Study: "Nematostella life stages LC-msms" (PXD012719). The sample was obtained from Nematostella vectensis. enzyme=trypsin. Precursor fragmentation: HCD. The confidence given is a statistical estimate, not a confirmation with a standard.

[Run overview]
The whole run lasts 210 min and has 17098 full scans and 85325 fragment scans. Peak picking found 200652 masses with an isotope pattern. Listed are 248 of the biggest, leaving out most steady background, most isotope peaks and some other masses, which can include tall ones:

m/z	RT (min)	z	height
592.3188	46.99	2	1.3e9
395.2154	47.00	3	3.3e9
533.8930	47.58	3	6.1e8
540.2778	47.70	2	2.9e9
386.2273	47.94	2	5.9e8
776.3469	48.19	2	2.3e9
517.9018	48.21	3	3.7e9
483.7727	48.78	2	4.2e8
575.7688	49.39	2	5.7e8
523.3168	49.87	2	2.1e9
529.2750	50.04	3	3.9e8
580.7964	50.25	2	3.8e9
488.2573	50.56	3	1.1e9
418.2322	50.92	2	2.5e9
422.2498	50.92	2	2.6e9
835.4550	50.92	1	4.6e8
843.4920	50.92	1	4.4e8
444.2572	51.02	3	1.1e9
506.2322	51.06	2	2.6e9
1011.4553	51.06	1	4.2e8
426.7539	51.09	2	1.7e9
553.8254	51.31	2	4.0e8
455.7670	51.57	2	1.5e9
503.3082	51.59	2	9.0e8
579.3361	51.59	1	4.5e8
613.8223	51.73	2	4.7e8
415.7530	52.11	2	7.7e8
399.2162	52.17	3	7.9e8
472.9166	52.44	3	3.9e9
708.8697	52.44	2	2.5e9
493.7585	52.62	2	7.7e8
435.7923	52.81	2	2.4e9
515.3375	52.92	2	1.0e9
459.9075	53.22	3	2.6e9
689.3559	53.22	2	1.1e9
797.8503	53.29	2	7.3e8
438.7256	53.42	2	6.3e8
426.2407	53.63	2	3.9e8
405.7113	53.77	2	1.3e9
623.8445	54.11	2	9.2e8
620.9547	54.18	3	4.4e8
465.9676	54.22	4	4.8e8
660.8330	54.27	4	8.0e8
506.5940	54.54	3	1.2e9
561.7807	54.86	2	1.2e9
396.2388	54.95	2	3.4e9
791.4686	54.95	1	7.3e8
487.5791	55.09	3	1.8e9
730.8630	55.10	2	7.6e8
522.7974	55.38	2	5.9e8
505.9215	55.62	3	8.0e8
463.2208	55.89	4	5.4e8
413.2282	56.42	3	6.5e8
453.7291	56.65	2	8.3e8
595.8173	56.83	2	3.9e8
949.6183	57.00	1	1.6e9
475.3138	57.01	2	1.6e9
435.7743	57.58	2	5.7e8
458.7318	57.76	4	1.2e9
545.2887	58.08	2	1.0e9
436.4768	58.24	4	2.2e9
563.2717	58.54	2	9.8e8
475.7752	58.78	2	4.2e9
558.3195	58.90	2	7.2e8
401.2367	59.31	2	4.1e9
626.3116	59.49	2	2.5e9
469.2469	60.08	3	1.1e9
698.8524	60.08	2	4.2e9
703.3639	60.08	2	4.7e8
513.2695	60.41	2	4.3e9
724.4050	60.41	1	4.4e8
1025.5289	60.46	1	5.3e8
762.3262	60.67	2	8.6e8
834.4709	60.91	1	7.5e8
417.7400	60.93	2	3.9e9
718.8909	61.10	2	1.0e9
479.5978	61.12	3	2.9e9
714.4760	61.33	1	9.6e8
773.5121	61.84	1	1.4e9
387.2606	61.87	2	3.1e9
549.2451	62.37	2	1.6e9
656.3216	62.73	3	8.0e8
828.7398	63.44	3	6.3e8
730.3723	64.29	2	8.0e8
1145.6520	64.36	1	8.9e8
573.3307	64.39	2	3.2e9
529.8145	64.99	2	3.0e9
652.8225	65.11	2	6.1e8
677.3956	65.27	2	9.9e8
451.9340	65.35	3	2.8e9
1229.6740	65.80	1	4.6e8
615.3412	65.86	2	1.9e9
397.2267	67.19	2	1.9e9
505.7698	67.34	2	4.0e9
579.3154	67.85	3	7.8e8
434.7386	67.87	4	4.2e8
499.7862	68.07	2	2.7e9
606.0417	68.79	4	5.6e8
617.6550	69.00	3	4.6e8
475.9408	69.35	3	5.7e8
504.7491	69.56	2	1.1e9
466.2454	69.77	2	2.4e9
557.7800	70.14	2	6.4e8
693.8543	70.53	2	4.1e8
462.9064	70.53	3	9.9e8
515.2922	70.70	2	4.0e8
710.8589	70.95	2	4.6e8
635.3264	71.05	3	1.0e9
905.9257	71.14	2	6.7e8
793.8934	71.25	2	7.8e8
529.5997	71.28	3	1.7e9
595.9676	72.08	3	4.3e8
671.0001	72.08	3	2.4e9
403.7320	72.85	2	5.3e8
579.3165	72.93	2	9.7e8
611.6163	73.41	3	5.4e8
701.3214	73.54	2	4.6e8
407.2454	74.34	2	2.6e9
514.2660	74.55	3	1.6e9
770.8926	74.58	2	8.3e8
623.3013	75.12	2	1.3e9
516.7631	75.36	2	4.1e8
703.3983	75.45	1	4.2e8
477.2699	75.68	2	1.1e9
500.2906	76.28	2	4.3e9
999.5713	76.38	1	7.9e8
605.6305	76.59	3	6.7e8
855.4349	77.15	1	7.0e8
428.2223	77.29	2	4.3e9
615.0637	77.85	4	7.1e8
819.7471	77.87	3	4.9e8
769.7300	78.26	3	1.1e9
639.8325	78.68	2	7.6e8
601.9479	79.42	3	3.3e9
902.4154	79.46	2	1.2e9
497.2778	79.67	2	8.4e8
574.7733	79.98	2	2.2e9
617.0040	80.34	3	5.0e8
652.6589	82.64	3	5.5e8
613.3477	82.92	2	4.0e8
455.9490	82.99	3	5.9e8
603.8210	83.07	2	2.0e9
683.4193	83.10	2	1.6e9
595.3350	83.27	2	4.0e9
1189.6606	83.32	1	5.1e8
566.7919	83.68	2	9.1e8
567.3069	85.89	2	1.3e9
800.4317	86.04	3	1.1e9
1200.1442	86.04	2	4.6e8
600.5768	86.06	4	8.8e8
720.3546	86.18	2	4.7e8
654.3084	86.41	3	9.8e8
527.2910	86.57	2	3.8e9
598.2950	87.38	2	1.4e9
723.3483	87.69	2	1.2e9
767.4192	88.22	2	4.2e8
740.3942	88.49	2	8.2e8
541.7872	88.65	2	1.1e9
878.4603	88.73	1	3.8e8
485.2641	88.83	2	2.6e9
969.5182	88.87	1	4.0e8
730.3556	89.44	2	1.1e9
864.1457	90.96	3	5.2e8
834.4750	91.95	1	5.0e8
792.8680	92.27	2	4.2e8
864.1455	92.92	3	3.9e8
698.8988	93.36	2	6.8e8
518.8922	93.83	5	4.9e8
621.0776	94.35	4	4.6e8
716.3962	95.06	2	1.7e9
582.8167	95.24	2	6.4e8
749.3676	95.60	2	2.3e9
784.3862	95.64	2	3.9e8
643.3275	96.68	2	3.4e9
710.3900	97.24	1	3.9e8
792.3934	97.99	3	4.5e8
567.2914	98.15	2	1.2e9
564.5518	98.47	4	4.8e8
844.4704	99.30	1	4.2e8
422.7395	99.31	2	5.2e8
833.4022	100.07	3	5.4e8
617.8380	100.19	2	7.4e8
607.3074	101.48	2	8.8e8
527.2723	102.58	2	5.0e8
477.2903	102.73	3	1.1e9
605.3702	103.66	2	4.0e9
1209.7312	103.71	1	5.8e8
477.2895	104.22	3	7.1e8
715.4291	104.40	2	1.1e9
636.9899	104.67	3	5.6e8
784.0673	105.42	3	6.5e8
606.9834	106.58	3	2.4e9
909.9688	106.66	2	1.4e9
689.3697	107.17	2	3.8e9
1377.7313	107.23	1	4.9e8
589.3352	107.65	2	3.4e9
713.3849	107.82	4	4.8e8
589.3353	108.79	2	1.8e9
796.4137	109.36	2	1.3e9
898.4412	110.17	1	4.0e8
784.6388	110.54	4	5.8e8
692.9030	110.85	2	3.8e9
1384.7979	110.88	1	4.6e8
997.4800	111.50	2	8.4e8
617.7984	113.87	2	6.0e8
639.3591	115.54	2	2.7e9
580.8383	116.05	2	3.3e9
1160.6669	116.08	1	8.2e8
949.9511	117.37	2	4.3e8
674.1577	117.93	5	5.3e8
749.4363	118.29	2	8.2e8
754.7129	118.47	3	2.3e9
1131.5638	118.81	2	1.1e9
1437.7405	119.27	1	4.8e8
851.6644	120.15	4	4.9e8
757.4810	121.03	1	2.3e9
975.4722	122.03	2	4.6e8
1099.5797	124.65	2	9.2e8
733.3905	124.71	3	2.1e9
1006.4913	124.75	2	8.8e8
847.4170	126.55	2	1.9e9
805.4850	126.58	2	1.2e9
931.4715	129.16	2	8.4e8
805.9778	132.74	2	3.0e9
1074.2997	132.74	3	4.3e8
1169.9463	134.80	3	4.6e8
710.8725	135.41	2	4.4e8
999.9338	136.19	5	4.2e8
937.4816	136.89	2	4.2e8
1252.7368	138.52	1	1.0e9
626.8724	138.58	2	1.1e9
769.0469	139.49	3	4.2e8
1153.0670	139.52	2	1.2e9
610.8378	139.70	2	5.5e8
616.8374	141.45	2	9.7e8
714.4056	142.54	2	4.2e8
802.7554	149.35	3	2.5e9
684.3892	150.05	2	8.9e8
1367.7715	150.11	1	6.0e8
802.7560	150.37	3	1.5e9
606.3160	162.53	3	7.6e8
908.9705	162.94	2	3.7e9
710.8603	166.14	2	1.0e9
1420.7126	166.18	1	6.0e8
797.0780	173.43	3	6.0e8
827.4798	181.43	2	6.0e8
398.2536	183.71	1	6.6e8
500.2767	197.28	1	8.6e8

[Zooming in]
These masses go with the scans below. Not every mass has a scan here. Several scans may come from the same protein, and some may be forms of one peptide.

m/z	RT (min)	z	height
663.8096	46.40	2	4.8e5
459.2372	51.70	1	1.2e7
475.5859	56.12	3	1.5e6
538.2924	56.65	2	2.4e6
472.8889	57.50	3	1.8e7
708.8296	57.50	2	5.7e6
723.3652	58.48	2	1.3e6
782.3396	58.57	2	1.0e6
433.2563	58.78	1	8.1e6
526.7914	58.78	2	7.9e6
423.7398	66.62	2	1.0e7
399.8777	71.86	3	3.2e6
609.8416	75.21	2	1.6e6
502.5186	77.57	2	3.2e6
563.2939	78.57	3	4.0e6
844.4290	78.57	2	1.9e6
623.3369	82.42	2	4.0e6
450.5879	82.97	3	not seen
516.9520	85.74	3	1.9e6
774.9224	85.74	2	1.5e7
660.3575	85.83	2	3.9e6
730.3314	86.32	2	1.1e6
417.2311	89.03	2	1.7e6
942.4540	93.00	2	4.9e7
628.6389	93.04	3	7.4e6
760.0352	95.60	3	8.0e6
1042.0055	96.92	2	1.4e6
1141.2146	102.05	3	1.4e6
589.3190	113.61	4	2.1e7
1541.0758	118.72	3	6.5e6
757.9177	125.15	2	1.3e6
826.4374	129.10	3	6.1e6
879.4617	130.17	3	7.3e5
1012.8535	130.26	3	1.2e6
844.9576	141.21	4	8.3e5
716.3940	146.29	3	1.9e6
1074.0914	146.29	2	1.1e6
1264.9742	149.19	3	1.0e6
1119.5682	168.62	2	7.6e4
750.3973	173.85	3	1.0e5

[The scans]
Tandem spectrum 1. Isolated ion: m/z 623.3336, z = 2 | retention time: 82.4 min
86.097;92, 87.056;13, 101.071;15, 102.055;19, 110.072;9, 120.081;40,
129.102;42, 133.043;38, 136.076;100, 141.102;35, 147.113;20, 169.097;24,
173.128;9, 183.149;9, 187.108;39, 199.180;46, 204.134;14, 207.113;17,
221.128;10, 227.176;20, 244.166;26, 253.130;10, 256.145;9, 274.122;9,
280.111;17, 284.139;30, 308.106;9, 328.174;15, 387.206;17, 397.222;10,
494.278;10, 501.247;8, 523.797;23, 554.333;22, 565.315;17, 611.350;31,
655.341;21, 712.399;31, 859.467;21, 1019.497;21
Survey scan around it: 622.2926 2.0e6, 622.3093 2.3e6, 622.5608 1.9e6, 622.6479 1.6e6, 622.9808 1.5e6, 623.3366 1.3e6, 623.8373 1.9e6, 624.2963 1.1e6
Candidates, best first:
- ILC[+57.0215]FTGPPGVGK (90%)
Source protein: endopeptidase La (NEMVEDRAFT_v1g136650, A7SXE9)
Matched peaks:
147.113 → y1
204.134 → y2
554.333 → y6
611.350 → y7
712.399 → y8
859.467 → y9
1019.497 → y10
227.176 → b2
387.206 → b3
129.102 → y1-H2O
187.108 → y2-NH3
501.247 → y10-H2O^2
199.180 → a2
274.122 → int LC[+57.0215]
280.111 → int C[+57.0215]F-CO
308.106 → int C[+57.0215]F
86.097 → imm. L/I
120.081 → imm. F
133.043 → imm. C(cam)

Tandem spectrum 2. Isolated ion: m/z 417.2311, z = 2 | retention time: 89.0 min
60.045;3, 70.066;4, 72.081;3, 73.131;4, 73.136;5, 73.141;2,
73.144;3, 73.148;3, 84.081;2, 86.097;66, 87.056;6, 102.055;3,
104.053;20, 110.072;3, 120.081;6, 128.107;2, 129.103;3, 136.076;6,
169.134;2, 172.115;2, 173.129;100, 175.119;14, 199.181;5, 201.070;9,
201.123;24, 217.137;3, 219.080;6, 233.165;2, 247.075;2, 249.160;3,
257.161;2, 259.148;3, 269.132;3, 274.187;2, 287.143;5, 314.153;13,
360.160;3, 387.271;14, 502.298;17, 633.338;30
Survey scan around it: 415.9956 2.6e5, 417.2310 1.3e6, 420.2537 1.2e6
Candidates, best first:
- SLMDLVR (99%)
Source protein: endopeptidase La (NEMVEDRAFT_v1g136650, A7SXE9)
Matched peaks:
175.119 → y1
274.187 → y2
387.271 → y3
502.298 → y4
633.338 → y5
201.123 → b2
257.161 → y2-NH3
314.153 → b3-H2O
60.045 → a1
173.129 → a2
219.080 → int MD-CO
247.075 → int MD
360.160 → int LMD
72.081 → imm. V
86.097 → imm. L/I
104.053 → imm. M

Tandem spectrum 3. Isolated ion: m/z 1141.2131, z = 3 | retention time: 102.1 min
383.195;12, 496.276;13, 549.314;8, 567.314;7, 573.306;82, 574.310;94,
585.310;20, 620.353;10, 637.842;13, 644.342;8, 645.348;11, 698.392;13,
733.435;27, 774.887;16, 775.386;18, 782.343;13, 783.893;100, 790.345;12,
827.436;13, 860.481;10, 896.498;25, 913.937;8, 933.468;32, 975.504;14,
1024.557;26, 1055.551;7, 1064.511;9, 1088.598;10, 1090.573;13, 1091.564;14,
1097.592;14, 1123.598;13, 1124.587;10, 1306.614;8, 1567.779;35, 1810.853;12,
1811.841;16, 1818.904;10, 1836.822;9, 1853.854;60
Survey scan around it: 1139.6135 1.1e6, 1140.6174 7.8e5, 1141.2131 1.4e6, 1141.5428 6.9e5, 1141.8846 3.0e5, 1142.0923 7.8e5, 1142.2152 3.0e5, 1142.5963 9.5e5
Candidates, best first: no confident match

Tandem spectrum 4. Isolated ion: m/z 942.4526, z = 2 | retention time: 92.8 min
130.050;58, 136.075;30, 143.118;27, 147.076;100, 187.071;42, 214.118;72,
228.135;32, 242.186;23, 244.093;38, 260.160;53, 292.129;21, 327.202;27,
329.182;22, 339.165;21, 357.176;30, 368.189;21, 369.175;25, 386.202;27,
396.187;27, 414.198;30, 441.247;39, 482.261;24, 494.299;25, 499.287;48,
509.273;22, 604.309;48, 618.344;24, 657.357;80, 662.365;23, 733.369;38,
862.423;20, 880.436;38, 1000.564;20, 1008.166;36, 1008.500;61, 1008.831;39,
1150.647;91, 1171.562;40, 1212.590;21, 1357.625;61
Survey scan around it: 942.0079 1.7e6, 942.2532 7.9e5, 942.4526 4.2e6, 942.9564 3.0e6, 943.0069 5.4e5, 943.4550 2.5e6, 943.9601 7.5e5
Candidates, best first:
- LGGEGLGEYQFDKETLQ (99%)
Source protein: Ferritin (NEMVEDRAFT_v1g123261, A7SM22)
Matched peaks:
147.076 → y1
260.160 → y2
618.344 → y5
733.369 → y6
880.436 → y7
1008.500 → y8
1171.562 → y9
1357.625 → y11
228.135 → b3
357.176 → b4
414.198 → b5
130.050 → y1-NH3
862.423 → y7-H2O
339.165 → b4-H2O
396.187 → b5-H2O
509.273 → b6-H2O
143.118 → a2
329.182 → a4
386.202 → a5
187.071 → int GE
244.093 → int GGE
292.129 → int YQ
136.075 → imm. Y

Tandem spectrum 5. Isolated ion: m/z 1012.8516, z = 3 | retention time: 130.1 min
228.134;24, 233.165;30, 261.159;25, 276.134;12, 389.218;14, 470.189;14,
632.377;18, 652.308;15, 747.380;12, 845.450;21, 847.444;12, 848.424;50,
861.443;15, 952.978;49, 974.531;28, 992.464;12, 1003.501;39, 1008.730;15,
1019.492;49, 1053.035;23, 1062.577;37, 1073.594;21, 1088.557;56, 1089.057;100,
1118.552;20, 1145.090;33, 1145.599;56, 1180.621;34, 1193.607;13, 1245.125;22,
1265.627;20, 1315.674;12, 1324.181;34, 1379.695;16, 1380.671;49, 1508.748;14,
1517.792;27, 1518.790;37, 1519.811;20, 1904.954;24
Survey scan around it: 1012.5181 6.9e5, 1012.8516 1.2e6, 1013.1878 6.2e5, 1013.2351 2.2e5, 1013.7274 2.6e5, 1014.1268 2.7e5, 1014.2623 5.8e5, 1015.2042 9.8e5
Candidates, best first:
- IFQGTEAIAVTPDALKDFVGNPVFNTDR as its M+1 isotope (98%)
Source protein: endopeptidase La (NEMVEDRAFT_v1g136650, A7SXE9)
Matched peaks:
652.308 → y5
848.424 → y7
1019.492 → y9
1118.552 → y10
1265.627 → y11
1380.671 → y12
1508.748 → y13
1904.954 → y17
952.978 → y17^2
1003.501 → y18^2
1053.035 → y19^2
1088.557 → y20^2
1145.090 → y21^2
1180.621 → y22^2
1245.125 → y23^2
1324.181 → y25^2
261.159 → b2
389.218 → b3
1315.674 → y25-NH3^2
1379.695 → y26-NH3^2
233.165 → a2
276.134 → int FQ
1089.057 → y20^2 13C
1145.599 → y21^2 13C

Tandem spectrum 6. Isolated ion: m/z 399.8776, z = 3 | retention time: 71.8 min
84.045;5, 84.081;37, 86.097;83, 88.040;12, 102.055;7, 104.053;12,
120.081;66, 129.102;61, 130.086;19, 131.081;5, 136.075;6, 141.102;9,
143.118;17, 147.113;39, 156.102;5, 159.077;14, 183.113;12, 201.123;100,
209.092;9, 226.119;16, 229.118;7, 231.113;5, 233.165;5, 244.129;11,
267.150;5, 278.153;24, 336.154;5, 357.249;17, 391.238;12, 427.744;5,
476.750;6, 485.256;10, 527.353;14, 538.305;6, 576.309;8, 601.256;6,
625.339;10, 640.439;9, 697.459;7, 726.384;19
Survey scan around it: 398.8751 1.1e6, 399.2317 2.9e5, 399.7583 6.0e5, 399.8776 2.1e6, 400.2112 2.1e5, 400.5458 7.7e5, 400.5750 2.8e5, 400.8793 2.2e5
Candidates, best first:
- DLDKTSFLMK (99%)
Source protein: Uncharacterized protein (NEMVEDRAFT_v1g93924, A7RUG0)
Matched peaks:
147.113 → y1
278.153 → y2
391.238 → y3
538.305 → y4
625.339 → y5
726.384 → y6
427.744 → y7^2
485.256 → y8^2
229.118 → b2
129.102 → y1-H2O
130.086 → y1-NH3
88.040 → a1
201.123 → a2
244.129 → int DK
336.154 → int TSF
84.081 → imm. K-NH3
86.097 → imm. L/I
104.053 → imm. M
120.081 → imm. F

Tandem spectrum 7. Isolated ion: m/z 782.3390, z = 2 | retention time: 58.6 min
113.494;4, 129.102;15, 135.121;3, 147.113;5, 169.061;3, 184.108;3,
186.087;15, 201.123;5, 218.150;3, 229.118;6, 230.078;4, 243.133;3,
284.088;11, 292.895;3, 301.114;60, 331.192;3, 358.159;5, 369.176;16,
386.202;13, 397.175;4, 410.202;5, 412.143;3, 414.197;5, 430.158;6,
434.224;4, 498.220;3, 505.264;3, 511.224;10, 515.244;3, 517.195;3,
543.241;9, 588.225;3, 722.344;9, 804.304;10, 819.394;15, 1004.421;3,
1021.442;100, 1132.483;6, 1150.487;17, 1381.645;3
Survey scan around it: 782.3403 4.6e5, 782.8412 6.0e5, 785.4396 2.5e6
Candidates, best first:
- ANDLEPMC[+57.0215]QATDAK (99%)
Source protein: EF-hand domain-containing protein (NEMVEDRAFT_v1g198827, A7RLF8)
Matched peaks:
147.113 → y1
218.150 → y2
434.224 → y4
505.264 → y5
397.175 → y7^2
1021.442 → y9
511.224 → y9^2
1150.487 → y10
186.087 → b2
301.114 → b3
414.197 → b4
543.241 → b5
129.102 → y1-H2O
201.123 → y2-NH3
1004.421 → y9-NH3
1132.483 → y10-H2O
169.061 → b2-NH3
284.088 → b3-NH3
386.202 → a4
515.244 → a5
229.118 → int DL
230.078 → int ND
243.133 → int LE
358.159 → int DLE
588.225 → int PMC[+57.0215]QA

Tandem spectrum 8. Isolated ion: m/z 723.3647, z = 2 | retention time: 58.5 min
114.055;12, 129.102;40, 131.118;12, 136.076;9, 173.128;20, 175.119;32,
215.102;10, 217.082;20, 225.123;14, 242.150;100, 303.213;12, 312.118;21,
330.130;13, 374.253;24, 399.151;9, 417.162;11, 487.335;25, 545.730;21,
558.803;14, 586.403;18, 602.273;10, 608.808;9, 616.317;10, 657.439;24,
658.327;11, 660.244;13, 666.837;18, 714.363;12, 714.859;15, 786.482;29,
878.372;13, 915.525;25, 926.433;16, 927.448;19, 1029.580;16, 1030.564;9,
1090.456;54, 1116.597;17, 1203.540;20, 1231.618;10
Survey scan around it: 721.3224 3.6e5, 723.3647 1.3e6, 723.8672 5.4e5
Candidates, best first:
- [+42.0106]-ATDSNEEAVLAKR (99%)
Source protein: EF-hand domain-containing protein (NEMVEDRAFT_v1g198827, A7RLF8)
Matched peaks:
175.119 → y1
303.213 → y2
374.253 → y3
487.335 → y4
586.403 → y5
657.439 → y6
786.482 → y7
915.525 → y8
1116.597 → y10
558.803 → y10^2
1231.618 → y11
616.317 → y11^2
666.837 → y12^2
114.055 → b1
215.102 → b2
330.130 → b3
417.162 → b4
660.244 → b6
658.327 → y12-NH3^2
312.118 → b3-H2O
399.151 → b4-H2O
714.363 → parent-H2O^2
714.859 → parent-NH3^2
217.082 → int TD

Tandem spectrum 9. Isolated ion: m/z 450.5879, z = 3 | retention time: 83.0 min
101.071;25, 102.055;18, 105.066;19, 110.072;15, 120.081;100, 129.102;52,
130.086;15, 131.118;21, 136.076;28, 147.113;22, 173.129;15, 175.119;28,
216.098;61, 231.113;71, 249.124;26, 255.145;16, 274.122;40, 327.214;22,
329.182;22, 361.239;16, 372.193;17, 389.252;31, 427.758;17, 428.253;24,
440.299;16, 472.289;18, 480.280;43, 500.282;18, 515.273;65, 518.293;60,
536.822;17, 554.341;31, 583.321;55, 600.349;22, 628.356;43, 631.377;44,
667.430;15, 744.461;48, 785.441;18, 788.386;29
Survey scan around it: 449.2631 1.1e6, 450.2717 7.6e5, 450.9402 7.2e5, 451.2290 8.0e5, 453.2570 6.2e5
Candidates, best first:
- EFLSQLIEGGKK as its M+1 isotope (99%)
Source protein: endopeptidase La (NEMVEDRAFT_v1g136650, A7SXE9)
Matched peaks:
147.113 → y1
389.252 → y4
518.293 → y5
631.377 → y6
744.461 → y7
480.280 → y9^2
536.822 → y10^2
129.102 → y1-H2O
130.086 → y1-NH3
500.282 → y5-H2O
427.758 → y8-H2O^2
428.253 → y8-NH3^2
372.193 → b3-H2O
102.055 → a1
249.124 → a2
329.182 → int LSQ
101.071 → imm. Q
120.081 → imm. F

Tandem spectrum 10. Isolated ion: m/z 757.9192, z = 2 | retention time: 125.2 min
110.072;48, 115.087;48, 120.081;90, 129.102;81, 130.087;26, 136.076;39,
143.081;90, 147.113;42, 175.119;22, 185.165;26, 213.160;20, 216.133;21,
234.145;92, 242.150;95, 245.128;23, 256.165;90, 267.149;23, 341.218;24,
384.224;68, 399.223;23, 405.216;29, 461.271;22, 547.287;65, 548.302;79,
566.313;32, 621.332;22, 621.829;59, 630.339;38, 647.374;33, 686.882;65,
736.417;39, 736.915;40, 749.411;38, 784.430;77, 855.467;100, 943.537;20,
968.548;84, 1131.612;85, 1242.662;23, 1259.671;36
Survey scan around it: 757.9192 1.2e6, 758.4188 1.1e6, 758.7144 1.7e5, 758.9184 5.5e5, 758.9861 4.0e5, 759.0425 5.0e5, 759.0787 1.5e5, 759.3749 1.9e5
Candidates, best first:
- [+43.0058]-VIQYLAHVSGGISK (90%)
Source protein: Uncharacterized protein (NEMVEDRAFT_v1g93924, A7RUG0)
Matched peaks:
147.113 → y1
234.145 → y2
461.271 → y5
548.302 → y6
647.374 → y7
784.430 → y8
855.467 → y9
968.548 → y10
1131.612 → y11
566.313 → y11^2
1259.671 → y12
630.339 → y12^2
686.882 → y13^2
143.081 → b1
256.165 → b2
384.224 → b3
547.287 → b4
129.102 → y1-H2O
130.087 → y1-NH3
216.133 → y2-H2O
621.332 → y12-H2O^2
621.829 → y12-NH3^2
115.087 → a1
749.411 → parent-NH3^2
242.150 → int IQ
405.216 → int IQY
110.072 → imm. H
136.076 → imm. Y

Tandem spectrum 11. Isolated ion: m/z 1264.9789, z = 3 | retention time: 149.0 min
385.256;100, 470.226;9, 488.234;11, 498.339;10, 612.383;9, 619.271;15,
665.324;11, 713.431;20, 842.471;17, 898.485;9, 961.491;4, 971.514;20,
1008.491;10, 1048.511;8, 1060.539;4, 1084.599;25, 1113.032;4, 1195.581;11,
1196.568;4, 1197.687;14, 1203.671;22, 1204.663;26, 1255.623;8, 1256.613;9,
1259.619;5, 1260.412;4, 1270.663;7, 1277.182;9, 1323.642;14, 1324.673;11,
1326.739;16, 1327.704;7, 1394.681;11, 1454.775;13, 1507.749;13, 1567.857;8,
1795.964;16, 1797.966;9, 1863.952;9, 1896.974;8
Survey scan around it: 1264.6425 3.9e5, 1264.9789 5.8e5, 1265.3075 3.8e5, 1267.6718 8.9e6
Candidates, best first:
- VVDNPSHLADFGAALTSAESNQLQEILEETNIPIR as its M+1 isotope (99%)
Source protein: endopeptidase La (NEMVEDRAFT_v1g136650, A7SXE9)
Matched peaks:
385.256 → y3
498.339 → y4
612.383 → y5
713.431 → y6
842.471 → y7
971.514 → y8
1084.599 → y9
1197.687 → y10
1326.739 → y11
1454.775 → y12
1567.857 → y13
1896.974 → y16
1270.663 → y23^2
1048.511 → b10
1195.581 → b11
1323.642 → b13
1394.681 → b14
1507.749 → b15
1113.032 → b22^2

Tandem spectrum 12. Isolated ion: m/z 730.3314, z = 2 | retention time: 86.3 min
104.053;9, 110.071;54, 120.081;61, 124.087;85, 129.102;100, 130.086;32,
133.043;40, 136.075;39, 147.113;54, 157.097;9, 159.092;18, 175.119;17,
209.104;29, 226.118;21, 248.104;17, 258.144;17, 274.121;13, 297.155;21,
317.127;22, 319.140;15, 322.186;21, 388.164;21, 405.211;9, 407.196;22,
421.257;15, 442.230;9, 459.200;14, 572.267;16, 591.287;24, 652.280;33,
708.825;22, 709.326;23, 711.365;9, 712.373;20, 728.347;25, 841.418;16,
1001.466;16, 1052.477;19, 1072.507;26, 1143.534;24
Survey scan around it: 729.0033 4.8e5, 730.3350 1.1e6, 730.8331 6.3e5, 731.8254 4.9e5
Candidates, best first:
- [+43.0058]-IC[+57.0215]AAC[+57.0215]LHWGNSK (90%)
Source protein: Uncharacterized protein (NEMVEDRAFT_v1g93924, A7RUG0)
Matched peaks:
147.113 → y1
405.211 → y4
591.287 → y5
728.347 → y6
841.418 → y7
1001.466 → y8
1072.507 → y9
1143.534 → y10
572.267 → y10^2
652.280 → y11^2
157.097 → b1
317.127 → b2
388.164 → b3
459.200 → b4
130.086 → y1-NH3
129.102 → a1
274.121 → int C[+57.0215]L
110.071 → imm. H
133.043 → imm. C(cam)
159.092 → imm. W

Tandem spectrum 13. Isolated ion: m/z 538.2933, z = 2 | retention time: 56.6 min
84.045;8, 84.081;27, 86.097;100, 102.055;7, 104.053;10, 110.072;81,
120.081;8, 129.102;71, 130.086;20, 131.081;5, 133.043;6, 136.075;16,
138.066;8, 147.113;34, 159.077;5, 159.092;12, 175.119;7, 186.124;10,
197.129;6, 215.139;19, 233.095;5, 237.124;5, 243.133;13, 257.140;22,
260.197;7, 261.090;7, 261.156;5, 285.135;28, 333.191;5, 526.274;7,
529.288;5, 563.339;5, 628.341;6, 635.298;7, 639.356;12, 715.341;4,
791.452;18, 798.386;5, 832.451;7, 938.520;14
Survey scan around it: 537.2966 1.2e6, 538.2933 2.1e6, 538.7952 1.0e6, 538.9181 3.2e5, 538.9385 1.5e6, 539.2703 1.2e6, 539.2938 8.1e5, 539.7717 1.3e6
Candidates, best first:
- HFLDTTTLK (99%)
Source protein: Crk-like protein (NEMVEDRAFT_v1g233027, A7SCW1)
Matched peaks:
147.113 → y1
260.197 → y2
563.339 → y5
791.452 → y7
938.520 → y8
285.135 → b2
715.341 → b6
129.102 → y1-H2O
130.086 → y1-NH3
798.386 → b7-H2O
257.140 → a2
529.288 → parent-H2O^2
197.129 → int TL-H2O
215.139 → int TL
84.081 → imm. K-NH3
86.097 → imm. L/I
110.072 → imm. H
120.081 → imm. F

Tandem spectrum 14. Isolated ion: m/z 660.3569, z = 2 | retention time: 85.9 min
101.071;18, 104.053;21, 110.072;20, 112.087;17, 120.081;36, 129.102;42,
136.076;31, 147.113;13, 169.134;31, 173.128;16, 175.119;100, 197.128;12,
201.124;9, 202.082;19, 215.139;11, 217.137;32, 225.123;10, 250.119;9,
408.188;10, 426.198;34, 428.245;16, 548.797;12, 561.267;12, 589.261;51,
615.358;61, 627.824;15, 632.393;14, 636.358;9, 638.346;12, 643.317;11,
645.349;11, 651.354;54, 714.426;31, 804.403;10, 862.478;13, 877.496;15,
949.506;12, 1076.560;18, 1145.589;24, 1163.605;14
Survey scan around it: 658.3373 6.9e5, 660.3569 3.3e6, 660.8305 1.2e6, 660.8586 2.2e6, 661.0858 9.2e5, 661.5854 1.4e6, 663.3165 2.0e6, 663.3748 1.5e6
Candidates, best first:
- [-17.0265]-QLSNYVSTLRR (99%)
Source protein: Ferritin (NEMVEDRAFT_v1g123261, A7SM22)
Matched peaks:
175.119 → y1
225.123 → b2
426.198 → b4
589.261 → b5
1145.589 → b10
615.358 → y5-NH3
714.426 → y6-NH3
877.496 → y7-NH3
408.188 → b4-H2O
197.128 → a2
561.267 → a5
651.354 → parent-H2O^2
173.128 → int LS-CO
201.124 → int LS
202.082 → int SN
215.139 → int TL
101.071 → imm. Q
112.087 → imm. R-NH3
136.076 → imm. Y

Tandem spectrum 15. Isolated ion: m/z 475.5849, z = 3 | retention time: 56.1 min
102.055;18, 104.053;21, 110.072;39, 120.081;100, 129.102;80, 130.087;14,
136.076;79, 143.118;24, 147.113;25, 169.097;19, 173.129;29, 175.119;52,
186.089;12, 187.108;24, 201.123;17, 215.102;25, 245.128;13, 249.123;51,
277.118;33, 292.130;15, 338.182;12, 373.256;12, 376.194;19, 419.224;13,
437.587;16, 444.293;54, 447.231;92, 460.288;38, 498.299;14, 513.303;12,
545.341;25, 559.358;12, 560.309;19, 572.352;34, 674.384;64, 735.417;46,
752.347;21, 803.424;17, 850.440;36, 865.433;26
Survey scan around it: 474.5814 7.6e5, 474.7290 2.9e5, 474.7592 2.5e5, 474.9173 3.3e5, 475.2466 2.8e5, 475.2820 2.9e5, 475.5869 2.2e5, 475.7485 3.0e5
Candidates, best first:
- AGMIHAGNLIANSR (90%)
Source protein: Inositol 2-dehydrogenase (NEMVEDRAFT_v1g188927, A7SEM3)
Matched peaks:
175.119 → y1
376.194 → y3
447.231 → y4
560.309 → y5
752.347 → b8
865.433 → b9
245.128 → y2-NH3
104.053 → imm. M
110.072 → imm. H

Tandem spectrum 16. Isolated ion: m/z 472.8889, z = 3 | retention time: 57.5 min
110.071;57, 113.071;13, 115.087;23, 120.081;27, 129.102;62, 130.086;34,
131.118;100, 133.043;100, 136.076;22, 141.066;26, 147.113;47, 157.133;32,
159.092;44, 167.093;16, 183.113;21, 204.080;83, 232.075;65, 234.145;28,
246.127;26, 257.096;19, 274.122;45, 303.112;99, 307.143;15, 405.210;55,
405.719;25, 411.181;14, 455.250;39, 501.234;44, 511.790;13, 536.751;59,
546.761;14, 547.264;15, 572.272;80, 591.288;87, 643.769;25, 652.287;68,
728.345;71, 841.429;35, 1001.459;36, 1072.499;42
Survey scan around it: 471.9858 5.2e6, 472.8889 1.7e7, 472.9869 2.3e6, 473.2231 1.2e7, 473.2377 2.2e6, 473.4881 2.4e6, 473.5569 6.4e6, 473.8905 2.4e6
Against scan 12, the neutral mass is about 43.00 Da lighter. Recurring here: scan 12's y4, y5, y6, y7, y8, y9, y10^2 and y11^2. Moved by the same mass: that scan's b2 to 274.122.
Candidates, best first:
- IC[+57.0215]AAC[+57.0215]LHWGNSK (99%)
Source protein: Uncharacterized protein (NEMVEDRAFT_v1g93924, A7RUG0)
Matched peaks:
147.113 → y1
234.145 → y2
405.210 → y4
591.288 → y5
728.345 → y6
841.429 → y7
1001.459 → y8
501.234 → y8^2
1072.499 → y9
536.751 → y9^2
572.272 → y10^2
652.287 → y11^2
274.122 → b2
129.102 → y1-H2O
130.086 → y1-NH3
643.769 → y11-NH3^2
246.127 → a2
204.080 → int C[+57.0215]A-CO
232.075 → int C[+57.0215]A
303.112 → int C[+57.0215]AA
411.181 → int C[+57.0215]LH
110.071 → imm. H
133.043 → imm. C(cam)
159.092 → imm. W

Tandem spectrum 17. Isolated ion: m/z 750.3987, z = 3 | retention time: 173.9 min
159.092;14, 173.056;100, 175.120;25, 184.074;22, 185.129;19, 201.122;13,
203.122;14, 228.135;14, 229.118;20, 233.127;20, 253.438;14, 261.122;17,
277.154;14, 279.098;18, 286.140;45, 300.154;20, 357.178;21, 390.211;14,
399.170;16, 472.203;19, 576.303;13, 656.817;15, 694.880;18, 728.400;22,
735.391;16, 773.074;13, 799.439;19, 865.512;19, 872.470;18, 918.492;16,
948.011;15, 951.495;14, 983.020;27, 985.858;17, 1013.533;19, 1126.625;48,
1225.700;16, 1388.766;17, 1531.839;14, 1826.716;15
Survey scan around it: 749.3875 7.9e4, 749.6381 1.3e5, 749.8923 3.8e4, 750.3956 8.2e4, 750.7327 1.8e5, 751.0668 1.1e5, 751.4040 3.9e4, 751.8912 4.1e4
Candidates, best first:
- [+43.0058]-ELADYIIYVIDVAGGDKVPR (90%)
Source protein: CobW/HypB/UreG nucleotide-binding domain-containing protein (NEMVEDRAFT_v1g110033, A7S9M1)
Matched peaks:
175.120 → y1
728.400 → y7
799.439 → y8
1013.533 → y10
1126.625 → y11
1225.700 → y12
1388.766 → y13
694.880 → y13^2
173.056 → b1
286.140 → b2
357.178 → b3
472.203 → b4
185.129 → int LA
201.122 → int ID-CO
228.135 → int VAG
229.118 → int ID
277.154 → int YI
279.098 → int DY
300.154 → int LAD

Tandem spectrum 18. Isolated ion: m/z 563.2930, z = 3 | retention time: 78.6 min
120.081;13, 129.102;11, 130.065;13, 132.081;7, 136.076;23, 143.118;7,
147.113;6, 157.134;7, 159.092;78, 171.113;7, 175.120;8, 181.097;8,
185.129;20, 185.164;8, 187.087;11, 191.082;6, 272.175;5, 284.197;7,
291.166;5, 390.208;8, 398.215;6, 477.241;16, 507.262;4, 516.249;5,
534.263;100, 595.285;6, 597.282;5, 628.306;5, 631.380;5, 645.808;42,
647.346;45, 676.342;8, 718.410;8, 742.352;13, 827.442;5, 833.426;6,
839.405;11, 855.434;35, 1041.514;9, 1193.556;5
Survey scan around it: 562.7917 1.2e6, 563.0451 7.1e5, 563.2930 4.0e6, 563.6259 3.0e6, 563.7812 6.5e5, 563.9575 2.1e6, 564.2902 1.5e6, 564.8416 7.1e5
Candidates, best first:
- FLHETNLWIGSGGTR (90%)
Source protein: JmjC domain-containing protein (NEMVEDRAFT_v1g248390, A7T0R8)
Matched peaks:
175.120 → y1
390.208 → y4
477.241 → y5
534.263 → y6
647.346 → y7
833.426 → y8
398.215 → b3
628.306 → b5
742.352 → b6
855.434 → b7
1041.514 → b8
516.249 → y6-H2O
827.442 → a7
143.118 → int IG-CO
171.113 → int IG
120.081 → imm. F
159.092 → imm. W

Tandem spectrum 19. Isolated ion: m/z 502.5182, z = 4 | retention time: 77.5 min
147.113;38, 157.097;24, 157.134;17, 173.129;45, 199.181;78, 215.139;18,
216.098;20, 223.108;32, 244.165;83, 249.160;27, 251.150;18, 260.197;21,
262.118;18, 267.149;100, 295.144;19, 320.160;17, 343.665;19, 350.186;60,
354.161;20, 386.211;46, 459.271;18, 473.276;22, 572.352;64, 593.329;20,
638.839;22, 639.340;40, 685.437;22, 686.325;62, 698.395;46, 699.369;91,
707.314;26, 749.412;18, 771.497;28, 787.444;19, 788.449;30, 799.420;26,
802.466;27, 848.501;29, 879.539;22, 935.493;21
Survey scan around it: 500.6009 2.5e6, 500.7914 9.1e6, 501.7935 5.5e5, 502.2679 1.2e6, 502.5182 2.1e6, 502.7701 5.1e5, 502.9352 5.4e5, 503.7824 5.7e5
Candidates, best first:
- FFNTTPIHLHVPEGATPK as its M+1 isotope (90%)
Source protein: endopeptidase La (NEMVEDRAFT_v1g136650, A7SXE9)
Matched peaks:
147.113 → y1
244.165 → y2
473.276 → y5
699.369 → y7
350.186 → y7^2
935.493 → y9
593.329 → y11^2
698.395 → y13^2
295.144 → b2
267.149 → a2

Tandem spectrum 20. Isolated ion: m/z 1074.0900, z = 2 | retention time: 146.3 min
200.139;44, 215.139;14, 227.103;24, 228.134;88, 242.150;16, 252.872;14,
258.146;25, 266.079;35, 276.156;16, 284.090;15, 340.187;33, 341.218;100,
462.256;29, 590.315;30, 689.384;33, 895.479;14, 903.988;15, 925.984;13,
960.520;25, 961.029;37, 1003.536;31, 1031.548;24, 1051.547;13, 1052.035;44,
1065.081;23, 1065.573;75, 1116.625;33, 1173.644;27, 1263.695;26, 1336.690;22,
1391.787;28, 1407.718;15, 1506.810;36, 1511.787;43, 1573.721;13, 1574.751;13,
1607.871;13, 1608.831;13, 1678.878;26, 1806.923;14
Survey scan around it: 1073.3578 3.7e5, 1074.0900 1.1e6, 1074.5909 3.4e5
Candidates, best first:
- NLIQATDKFLNSIVQSVEK (99%)
Source protein: Ras-GAP domain-containing protein (NEMVEDRAFT_v1g218988, A7SXE3)
Matched peaks:
276.156 → y2
462.256 → y4
590.315 → y5
689.384 → y6
1003.536 → y9
1116.625 → y10
1263.695 → y11
1391.787 → y12
1506.810 → y13
1607.871 → y14
903.988 → y16^2
960.520 → y17^2
228.134 → b2
341.218 → b3
1031.548 → b9
258.146 → y2-H2O
895.479 → y16-NH3^2
200.139 → a2
1065.081 → parent-H2O^2
1065.573 → parent-NH3^2
242.150 → int IQ
961.029 → y17^2 13C

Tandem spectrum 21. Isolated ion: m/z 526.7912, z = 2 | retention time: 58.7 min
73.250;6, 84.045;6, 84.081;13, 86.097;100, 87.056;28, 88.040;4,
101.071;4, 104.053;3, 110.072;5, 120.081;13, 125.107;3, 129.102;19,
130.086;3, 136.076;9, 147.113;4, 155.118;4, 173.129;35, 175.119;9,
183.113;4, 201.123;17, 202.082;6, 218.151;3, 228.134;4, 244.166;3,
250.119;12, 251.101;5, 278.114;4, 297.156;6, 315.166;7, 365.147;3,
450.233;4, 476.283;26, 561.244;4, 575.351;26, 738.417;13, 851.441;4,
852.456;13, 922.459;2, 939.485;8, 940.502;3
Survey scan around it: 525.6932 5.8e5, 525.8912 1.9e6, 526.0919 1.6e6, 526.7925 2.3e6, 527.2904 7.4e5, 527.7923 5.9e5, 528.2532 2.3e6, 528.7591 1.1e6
Candidates, best first:
- LSNYVSTLR (99%)
Source protein: Ferritin (NEMVEDRAFT_v1g123261, A7SM22)
Matched peaks:
175.119 → y1
476.283 → y4
575.351 → y5
738.417 → y6
852.456 → y7
939.485 → y8
201.123 → b2
315.166 → b3
922.459 → y8-NH3
183.113 → b2-H2O
297.156 → b3-H2O
173.129 → a2
202.082 → int SN
250.119 → int NY-CO
278.114 → int NY
365.147 → int SNY
86.097 → imm. L/I
87.056 → imm. N
136.076 → imm. Y

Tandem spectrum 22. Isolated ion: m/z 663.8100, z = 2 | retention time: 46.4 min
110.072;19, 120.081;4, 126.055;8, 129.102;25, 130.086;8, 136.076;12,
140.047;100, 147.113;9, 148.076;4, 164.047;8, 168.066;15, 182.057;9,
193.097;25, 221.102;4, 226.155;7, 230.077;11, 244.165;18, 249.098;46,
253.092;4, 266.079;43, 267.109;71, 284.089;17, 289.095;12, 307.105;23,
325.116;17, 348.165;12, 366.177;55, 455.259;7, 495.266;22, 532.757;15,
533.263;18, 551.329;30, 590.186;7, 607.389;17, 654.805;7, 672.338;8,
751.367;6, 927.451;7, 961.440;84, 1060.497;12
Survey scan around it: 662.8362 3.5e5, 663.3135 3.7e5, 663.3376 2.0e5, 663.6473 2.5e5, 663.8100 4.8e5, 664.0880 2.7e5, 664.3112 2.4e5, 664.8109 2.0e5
Candidates, best first:
- EHVPNSEC[+57.0215]NIK (90%)
Source protein: Crk-like protein (NEMVEDRAFT_v1g233027, A7SCW1)
Matched peaks:
147.113 → y1
961.440 → y8
267.109 → b2
366.177 → b3
129.102 → y1-H2O
130.086 → y1-NH3
249.098 → b2-H2O
348.165 → b3-H2O
654.805 → parent-H2O^2
110.072 → imm. H

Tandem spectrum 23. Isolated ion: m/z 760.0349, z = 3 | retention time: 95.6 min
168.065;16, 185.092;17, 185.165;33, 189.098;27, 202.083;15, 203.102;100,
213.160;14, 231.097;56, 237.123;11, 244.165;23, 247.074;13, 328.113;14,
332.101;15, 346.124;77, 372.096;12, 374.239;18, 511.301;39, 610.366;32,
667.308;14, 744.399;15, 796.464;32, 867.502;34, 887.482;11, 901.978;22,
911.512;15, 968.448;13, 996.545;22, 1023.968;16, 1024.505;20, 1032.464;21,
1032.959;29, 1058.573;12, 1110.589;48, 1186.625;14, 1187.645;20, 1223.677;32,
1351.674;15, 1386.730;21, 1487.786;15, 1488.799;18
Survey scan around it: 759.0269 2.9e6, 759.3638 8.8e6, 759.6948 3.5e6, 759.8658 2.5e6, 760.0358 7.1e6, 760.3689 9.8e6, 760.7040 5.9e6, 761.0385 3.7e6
Candidates, best first:
- TEDMSNLTYLNEASVVHNLK (90%)
Source protein: Uncharacterized protein (NEMVEDRAFT_v1g93924, A7RUG0)
Matched peaks:
374.239 → y3
511.301 → y4
610.366 → y5
796.464 → y7
867.502 → y8
996.545 → y9
1110.589 → y10
1223.677 → y11
1386.730 → y12
1487.786 → y13
744.399 → y13^2
1024.505 → y18^2
231.097 → b2
346.124 → b3
328.113 → b3-H2O
203.102 → a2
202.083 → int SN
247.074 → int DM
1488.799 → y13 13C

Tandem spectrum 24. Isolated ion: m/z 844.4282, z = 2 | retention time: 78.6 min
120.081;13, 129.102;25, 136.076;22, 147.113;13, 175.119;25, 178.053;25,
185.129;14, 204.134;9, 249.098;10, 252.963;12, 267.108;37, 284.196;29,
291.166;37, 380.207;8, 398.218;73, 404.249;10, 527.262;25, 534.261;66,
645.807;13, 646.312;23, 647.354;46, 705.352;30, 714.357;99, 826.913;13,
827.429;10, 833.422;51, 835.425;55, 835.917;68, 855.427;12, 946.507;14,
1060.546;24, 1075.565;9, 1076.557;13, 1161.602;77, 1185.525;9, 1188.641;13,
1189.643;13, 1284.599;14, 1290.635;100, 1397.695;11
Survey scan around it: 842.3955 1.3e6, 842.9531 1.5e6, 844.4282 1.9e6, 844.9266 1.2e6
The same neutral mass as scan 18, at another charge and at about the same time. The peaks in common include that scan's b3, b7, y1, y6, y7 and y8.
Candidates, best first:
- FLHETNLWIGSGGTR (99%)
Source protein: JmjC domain-containing protein (NEMVEDRAFT_v1g248390, A7T0R8)
Matched peaks:
175.119 → y1
534.261 → y6
647.354 → y7
833.422 → y8
946.507 → y9
1060.546 → y10
1161.602 → y11
1290.635 → y12
714.357 → y13^2
398.218 → b3
527.262 → b4
855.427 → b7
705.352 → y13-H2O^2
380.207 → b3-H2O
835.425 → parent-H2O^2
835.917 → parent-NH3^2
249.098 → int HE-H2O
267.108 → int HE
120.081 → imm. F

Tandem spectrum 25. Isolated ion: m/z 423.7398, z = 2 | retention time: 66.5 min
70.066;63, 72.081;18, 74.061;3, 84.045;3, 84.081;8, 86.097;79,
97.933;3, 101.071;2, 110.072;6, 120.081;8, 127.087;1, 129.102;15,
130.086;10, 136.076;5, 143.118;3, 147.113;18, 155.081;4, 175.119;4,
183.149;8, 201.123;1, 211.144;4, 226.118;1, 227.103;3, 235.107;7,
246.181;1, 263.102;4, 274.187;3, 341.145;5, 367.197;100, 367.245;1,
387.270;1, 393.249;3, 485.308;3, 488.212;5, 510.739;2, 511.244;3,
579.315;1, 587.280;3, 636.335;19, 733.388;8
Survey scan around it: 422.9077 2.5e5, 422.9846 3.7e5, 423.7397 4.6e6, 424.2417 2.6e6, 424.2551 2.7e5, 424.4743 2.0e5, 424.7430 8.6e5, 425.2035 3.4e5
Candidates, best first:
- LPGADFVK (99%)
Source protein: Uncharacterized protein (NEMVEDRAFT_v1g93924, A7RUG0)
Matched peaks:
147.113 → y1
246.181 → y2
393.249 → y3
579.315 → y5
636.335 → y6
733.388 → y7
367.197 → y7^2
211.144 → b2
129.102 → y1-H2O
130.086 → y1-NH3
183.149 → a2
127.087 → int PG-CO
155.081 → int PG
226.118 → int PGA
235.107 → int DF-CO
263.102 → int DF
341.145 → int PGAD
488.212 → int PGADF
587.280 → int PGADFV
70.066 → imm. P
72.081 → imm. V
84.081 → imm. K-NH3
86.097 → imm. L/I
120.081 → imm. F

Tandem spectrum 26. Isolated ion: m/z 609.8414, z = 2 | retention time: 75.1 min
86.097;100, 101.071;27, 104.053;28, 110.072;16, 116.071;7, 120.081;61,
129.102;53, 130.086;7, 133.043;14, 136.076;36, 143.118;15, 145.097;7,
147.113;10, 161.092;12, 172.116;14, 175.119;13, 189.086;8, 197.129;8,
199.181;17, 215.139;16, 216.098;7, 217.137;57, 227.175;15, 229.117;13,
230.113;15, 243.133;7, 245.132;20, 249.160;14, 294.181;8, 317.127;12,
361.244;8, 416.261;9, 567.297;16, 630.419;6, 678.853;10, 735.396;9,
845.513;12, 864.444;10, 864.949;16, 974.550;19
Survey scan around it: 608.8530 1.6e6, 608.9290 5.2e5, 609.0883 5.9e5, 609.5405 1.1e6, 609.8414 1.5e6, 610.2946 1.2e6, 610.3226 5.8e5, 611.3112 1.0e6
Candidates, best first:
- MLESQGLVTIK (99%)
Source protein: Ras-GAP domain-containing protein (NEMVEDRAFT_v1g218988, A7SXE3)
Matched peaks:
147.113 → y1
361.244 → y3
630.419 → y6
845.513 → y8
974.550 → y9
245.132 → b2
129.102 → y1-H2O
130.086 → y1-NH3
217.137 → a2
86.097 → imm. L/I
101.071 → imm. Q
104.053 → imm. M

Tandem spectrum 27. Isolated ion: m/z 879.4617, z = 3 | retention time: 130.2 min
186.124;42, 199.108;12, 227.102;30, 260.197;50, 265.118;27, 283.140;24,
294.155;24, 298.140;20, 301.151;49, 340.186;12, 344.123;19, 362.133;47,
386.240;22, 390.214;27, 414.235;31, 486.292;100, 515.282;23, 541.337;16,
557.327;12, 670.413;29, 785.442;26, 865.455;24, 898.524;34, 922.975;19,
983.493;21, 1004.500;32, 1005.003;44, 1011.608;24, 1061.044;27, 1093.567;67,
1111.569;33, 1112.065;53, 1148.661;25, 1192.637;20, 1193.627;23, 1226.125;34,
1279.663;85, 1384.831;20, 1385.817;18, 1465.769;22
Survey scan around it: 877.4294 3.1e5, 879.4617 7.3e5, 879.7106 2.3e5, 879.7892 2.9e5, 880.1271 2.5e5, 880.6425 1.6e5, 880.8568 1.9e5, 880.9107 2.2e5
Candidates, best first:
- GKDITLYQC[+57.0215]NFFHLLDLAPELK as its M+1 isotope (99%)
Source protein: Thiopurine S-methyltransferase (NEMVEDRAFT_v1g83542, A7RJ34)
Matched peaks:
260.197 → y2
486.292 → y4
557.327 → y5
670.413 → y6
785.442 → y7
898.524 → y8
1011.608 → y9
1148.661 → y10
922.975 → y15^2
1004.500 → y16^2
1061.044 → y17^2
1111.569 → y18^2
186.124 → b2
301.151 → b3
414.235 → b4
515.282 → b5
283.140 → b3-H2O
199.108 → b4-NH3^2
386.240 → a4
227.102 → int PE
298.140 → int APE
340.186 → int PEL
1005.003 → y16^2 13C
1112.065 → y18^2 13C

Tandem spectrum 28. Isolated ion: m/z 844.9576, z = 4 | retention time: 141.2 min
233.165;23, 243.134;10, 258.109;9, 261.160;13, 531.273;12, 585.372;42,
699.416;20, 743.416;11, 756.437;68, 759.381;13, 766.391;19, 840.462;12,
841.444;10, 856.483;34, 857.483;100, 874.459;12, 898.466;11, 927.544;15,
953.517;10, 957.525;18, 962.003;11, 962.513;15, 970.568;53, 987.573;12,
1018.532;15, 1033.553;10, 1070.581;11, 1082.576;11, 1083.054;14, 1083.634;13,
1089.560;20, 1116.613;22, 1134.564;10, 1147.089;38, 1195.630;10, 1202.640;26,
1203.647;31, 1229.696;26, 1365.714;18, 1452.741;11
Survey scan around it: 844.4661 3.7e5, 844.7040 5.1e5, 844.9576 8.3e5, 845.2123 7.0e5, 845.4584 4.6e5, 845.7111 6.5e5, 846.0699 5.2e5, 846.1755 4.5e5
Candidates, best first:
- LFETALREEIYSKVDQLQEIITGNPTVIR as its M+1 isotope (99%)
Source protein: Ras-GAP domain-containing protein (NEMVEDRAFT_v1g218988, A7SXE3)
Matched peaks:
585.372 → y5
699.416 → y6
756.437 → y7
857.483 → y8
970.568 → y9
1083.634 → y10
962.513 → y25^3
261.160 → b2
1089.560 → b9
1202.640 → b10
1365.714 → b11
1452.741 → b12
840.462 → b14^2
962.003 → b16^2
1018.532 → b17^2
1082.576 → b18^2
1147.089 → b19^2
1203.647 → b20^2
233.165 → a2
243.134 → int EI
258.109 → int QE

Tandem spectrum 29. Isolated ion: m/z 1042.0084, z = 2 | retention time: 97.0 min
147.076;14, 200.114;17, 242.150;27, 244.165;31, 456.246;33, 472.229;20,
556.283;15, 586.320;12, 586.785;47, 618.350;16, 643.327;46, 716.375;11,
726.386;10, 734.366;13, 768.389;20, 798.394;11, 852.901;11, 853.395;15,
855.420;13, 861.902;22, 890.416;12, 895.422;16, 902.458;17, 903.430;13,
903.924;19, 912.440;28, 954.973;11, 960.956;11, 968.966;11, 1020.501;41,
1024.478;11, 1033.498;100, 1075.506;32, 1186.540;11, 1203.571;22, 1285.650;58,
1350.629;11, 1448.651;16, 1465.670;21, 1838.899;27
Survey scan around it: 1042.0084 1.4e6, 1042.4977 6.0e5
Against scan 4, the neutral mass is about 199.11 Da heavier. Shared peaks include scan 4's y1 and y5. Shifted by that mass: that scan's b4 to 556.283 (b5 here).
Candidates, best first:
- [+43.0058]-RLGGEGLGEYQFDKETLQ (70%)
Source protein: Ferritin (NEMVEDRAFT_v1g123261, A7SM22), if the peptide is right
Matched peaks:
147.076 → y1
618.350 → y5
200.114 → b1
556.283 → b5
726.386 → b7
912.440 → b9
1075.506 → b10
1203.571 → b11
1350.629 → b12
1465.670 → b13
861.902 → b15^2
968.966 → b17^2
242.150 → y2-H2O
895.422 → b9-NH3
1186.540 → b11-NH3
1448.651 → b13-NH3
852.901 → b15-H2O^2
853.395 → b15-NH3^2
903.430 → b16-H2O^2
903.924 → b16-NH3^2
1033.498 → parent-NH3^2

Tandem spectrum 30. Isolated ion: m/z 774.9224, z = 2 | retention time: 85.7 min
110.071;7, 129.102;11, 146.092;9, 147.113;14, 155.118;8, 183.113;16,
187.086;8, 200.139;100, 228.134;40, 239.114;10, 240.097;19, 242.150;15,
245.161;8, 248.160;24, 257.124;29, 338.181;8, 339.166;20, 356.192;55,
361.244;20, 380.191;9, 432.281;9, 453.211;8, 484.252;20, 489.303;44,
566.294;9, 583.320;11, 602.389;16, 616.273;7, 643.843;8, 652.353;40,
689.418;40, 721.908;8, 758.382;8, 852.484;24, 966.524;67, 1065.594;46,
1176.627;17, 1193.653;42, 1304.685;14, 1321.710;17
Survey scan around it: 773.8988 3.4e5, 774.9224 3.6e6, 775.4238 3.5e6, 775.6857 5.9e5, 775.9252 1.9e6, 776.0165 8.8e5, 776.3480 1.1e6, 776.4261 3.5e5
Candidates, best first:
- NLQQVNYSIGALTK (99%)
Source protein: Uncharacterized protein (NEMVEDRAFT_v1g93924, A7RUG0)
Matched peaks:
147.113 → y1
248.160 → y2
361.244 → y3
432.281 → y4
489.303 → y5
602.389 → y6
689.418 → y7
852.484 → y8
966.524 → y9
1065.594 → y10
1193.653 → y11
1321.710 → y12
228.134 → b2
356.192 → b3
484.252 → b4
583.320 → b5
129.102 → y1-H2O
1176.627 → y11-NH3
1304.685 → y12-NH3
652.353 → y12-H2O^2
338.181 → b3-H2O
339.166 → b3-NH3
566.294 → b5-NH3
200.139 → a2
242.150 → int LQ
257.124 → int QQ

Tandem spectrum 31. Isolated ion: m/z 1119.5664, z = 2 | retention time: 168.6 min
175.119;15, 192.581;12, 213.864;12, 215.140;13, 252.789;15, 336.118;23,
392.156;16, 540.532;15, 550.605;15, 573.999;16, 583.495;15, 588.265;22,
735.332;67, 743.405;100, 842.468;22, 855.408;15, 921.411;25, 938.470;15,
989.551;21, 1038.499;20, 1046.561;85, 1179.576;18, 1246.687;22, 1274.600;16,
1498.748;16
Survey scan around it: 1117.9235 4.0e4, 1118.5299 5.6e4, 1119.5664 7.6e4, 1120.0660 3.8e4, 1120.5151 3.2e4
Candidates, best first:
- [+43.0058]-SSIQEFWATVGFVPGAELTR (40%)
Source protein: EF-hand domain-containing protein (NEMVEDRAFT_v1g198827, A7RLF8), if the peptide is right
Matched peaks:
175.119 → y1
743.405 → y7
842.468 → y8
989.551 → y9
1046.561 → y10
1246.687 → y12
588.265 → b5
735.332 → b6
921.411 → b7
215.140 → int LT

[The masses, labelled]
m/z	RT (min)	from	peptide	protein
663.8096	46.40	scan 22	EHVPNSEC[+57.0215]NIK	Crk-like protein (A7SCW1)
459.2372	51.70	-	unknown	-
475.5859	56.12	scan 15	AGMIHAGNLIANSR	Inositol 2-dehydrogenase (A7SEM3)
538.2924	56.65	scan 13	HFLDTTTLK	Crk-like protein (A7SCW1)
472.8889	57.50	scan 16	IC[+57.0215]AAC[+57.0215]LHWGNSK	Uncharacterized protein (A7RUG0)
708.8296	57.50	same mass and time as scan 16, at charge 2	IC[+57.0215]AAC[+57.0215]LHWGNSK	Uncharacterized protein (A7RUG0)
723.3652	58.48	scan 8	[+42.0106]-ATDSNEEAVLAKR	EF-hand domain-containing protein (A7RLF8)
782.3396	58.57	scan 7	ANDLEPMC[+57.0215]QATDAK	EF-hand domain-containing protein (A7RLF8)
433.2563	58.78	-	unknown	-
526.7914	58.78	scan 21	LSNYVSTLR	Ferritin (A7SM22)
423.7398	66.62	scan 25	LPGADFVK	Uncharacterized protein (A7RUG0)
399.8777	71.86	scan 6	DLDKTSFLMK	Uncharacterized protein (A7RUG0)
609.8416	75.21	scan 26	MLESQGLVTIK	Ras-GAP domain-containing protein (A7SXE3)
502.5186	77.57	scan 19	FFNTTPIHLHVPEGATPK as its M+1 isotope	endopeptidase La (A7SXE9)
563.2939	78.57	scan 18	FLHETNLWIGSGGTR	JmjC domain-containing protein (A7T0R8)
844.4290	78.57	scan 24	FLHETNLWIGSGGTR	JmjC domain-containing protein (A7T0R8)
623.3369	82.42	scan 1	ILC[+57.0215]FTGPPGVGK	endopeptidase La (A7SXE9)
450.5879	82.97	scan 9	EFLSQLIEGGKK as its M+1 isotope	endopeptidase La (A7SXE9)
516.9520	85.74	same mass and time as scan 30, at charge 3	NLQQVNYSIGALTK	Uncharacterized protein (A7RUG0)
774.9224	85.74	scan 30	NLQQVNYSIGALTK	Uncharacterized protein (A7RUG0)
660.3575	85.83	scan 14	[-17.0265]-QLSNYVSTLRR	Ferritin (A7SM22)
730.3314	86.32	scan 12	[+43.0058]-IC[+57.0215]AAC[+57.0215]LHWGNSK	Uncharacterized protein (A7RUG0)
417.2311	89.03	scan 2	SLMDLVR	endopeptidase La (A7SXE9)
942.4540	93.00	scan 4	LGGEGLGEYQFDKETLQ	Ferritin (A7SM22)
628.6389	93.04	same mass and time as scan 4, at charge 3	LGGEGLGEYQFDKETLQ	Ferritin (A7SM22)
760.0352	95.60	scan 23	TEDMSNLTYLNEASVVHNLK	Uncharacterized protein (A7RUG0)
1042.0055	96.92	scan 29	[+43.0058]-RLGGEGLGEYQFDKETLQ (uncertain)	Ferritin (A7SM22), if the peptide is right
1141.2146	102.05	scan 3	unknown	-
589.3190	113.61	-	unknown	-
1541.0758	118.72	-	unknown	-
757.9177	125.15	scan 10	[+43.0058]-VIQYLAHVSGGISK	Uncharacterized protein (A7RUG0)
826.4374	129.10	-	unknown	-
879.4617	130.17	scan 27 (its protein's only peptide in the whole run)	GKDITLYQC[+57.0215]NFFHLLDLAPELK as its M+1 isotope	Thiopurine S-methyltransferase (A7RJ34) (rests on one peptide)
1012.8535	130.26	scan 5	IFQGTEAIAVTPDALKDFVGNPVFNTDR as its M+1 isotope	endopeptidase La (A7SXE9)
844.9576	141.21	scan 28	LFETALREEIYSKVDQLQEIITGNPTVIR as its M+1 isotope	Ras-GAP domain-containing protein (A7SXE3)
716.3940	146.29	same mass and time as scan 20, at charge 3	NLIQATDKFLNSIVQSVEK	Ras-GAP domain-containing protein (A7SXE3)
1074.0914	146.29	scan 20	NLIQATDKFLNSIVQSVEK	Ras-GAP domain-containing protein (A7SXE3)
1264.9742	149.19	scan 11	VVDNPSHLADFGAALTSAESNQLQEILEETNIPIR as its M+1 isotope	endopeptidase La (A7SXE9)
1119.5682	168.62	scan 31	[+43.0058]-SSIQEFWATVGFVPGAELTR (only a guess)	EF-hand domain-containing protein (A7RLF8), if the peptide is right
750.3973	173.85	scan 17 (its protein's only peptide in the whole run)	[+43.0058]-ELADYIIYVIDVAGGDKVPR	CobW/HypB/UreG nucleotide-binding domain-containing protein (A7S9M1) (rests on one peptide)

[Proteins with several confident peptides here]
- Scans 1, 2, 5, 9, 11 and 19: 6 peptides of endopeptidase La (NEMVEDRAFT_v1g136650, A7SXE9). These scans cover residues 34-40, 195-241, 401-412, 608-635 and 710-727 of its 825 residues.
- Scans 4, 14 and 21: 3 peptides of Ferritin (NEMVEDRAFT_v1g123261, A7SM22). These scans cover residues 135-162 of its 162 residues. Scan 29 may belong here too.
- Scans 6, 10, 12, 16, 23, 25 and 30: 6 peptides of Uncharacterized protein (NEMVEDRAFT_v1g93924, A7RUG0). These scans cover residues 82-101, 186-199, 349-360, 377-394 and 413-426 of its 521 residues.
- Scans 7 and 8: 2 peptides of EF-hand domain-containing protein (NEMVEDRAFT_v1g198827, A7RLF8). These scans cover residues 2-14 and 39-52 of its 188 residues. Scan 31 may belong here too.
- Scans 13 and 22: 2 peptides of Crk-like protein (NEMVEDRAFT_v1g233027, A7SCW1). These scans cover residues 85-104 of its 275 residues.
- Scans 20, 26 and 28: 3 peptides of Ras-GAP domain-containing protein (NEMVEDRAFT_v1g218988, A7SXE3). These scans cover residues 113-141, 225-243 and 491-501 of its 794 residues.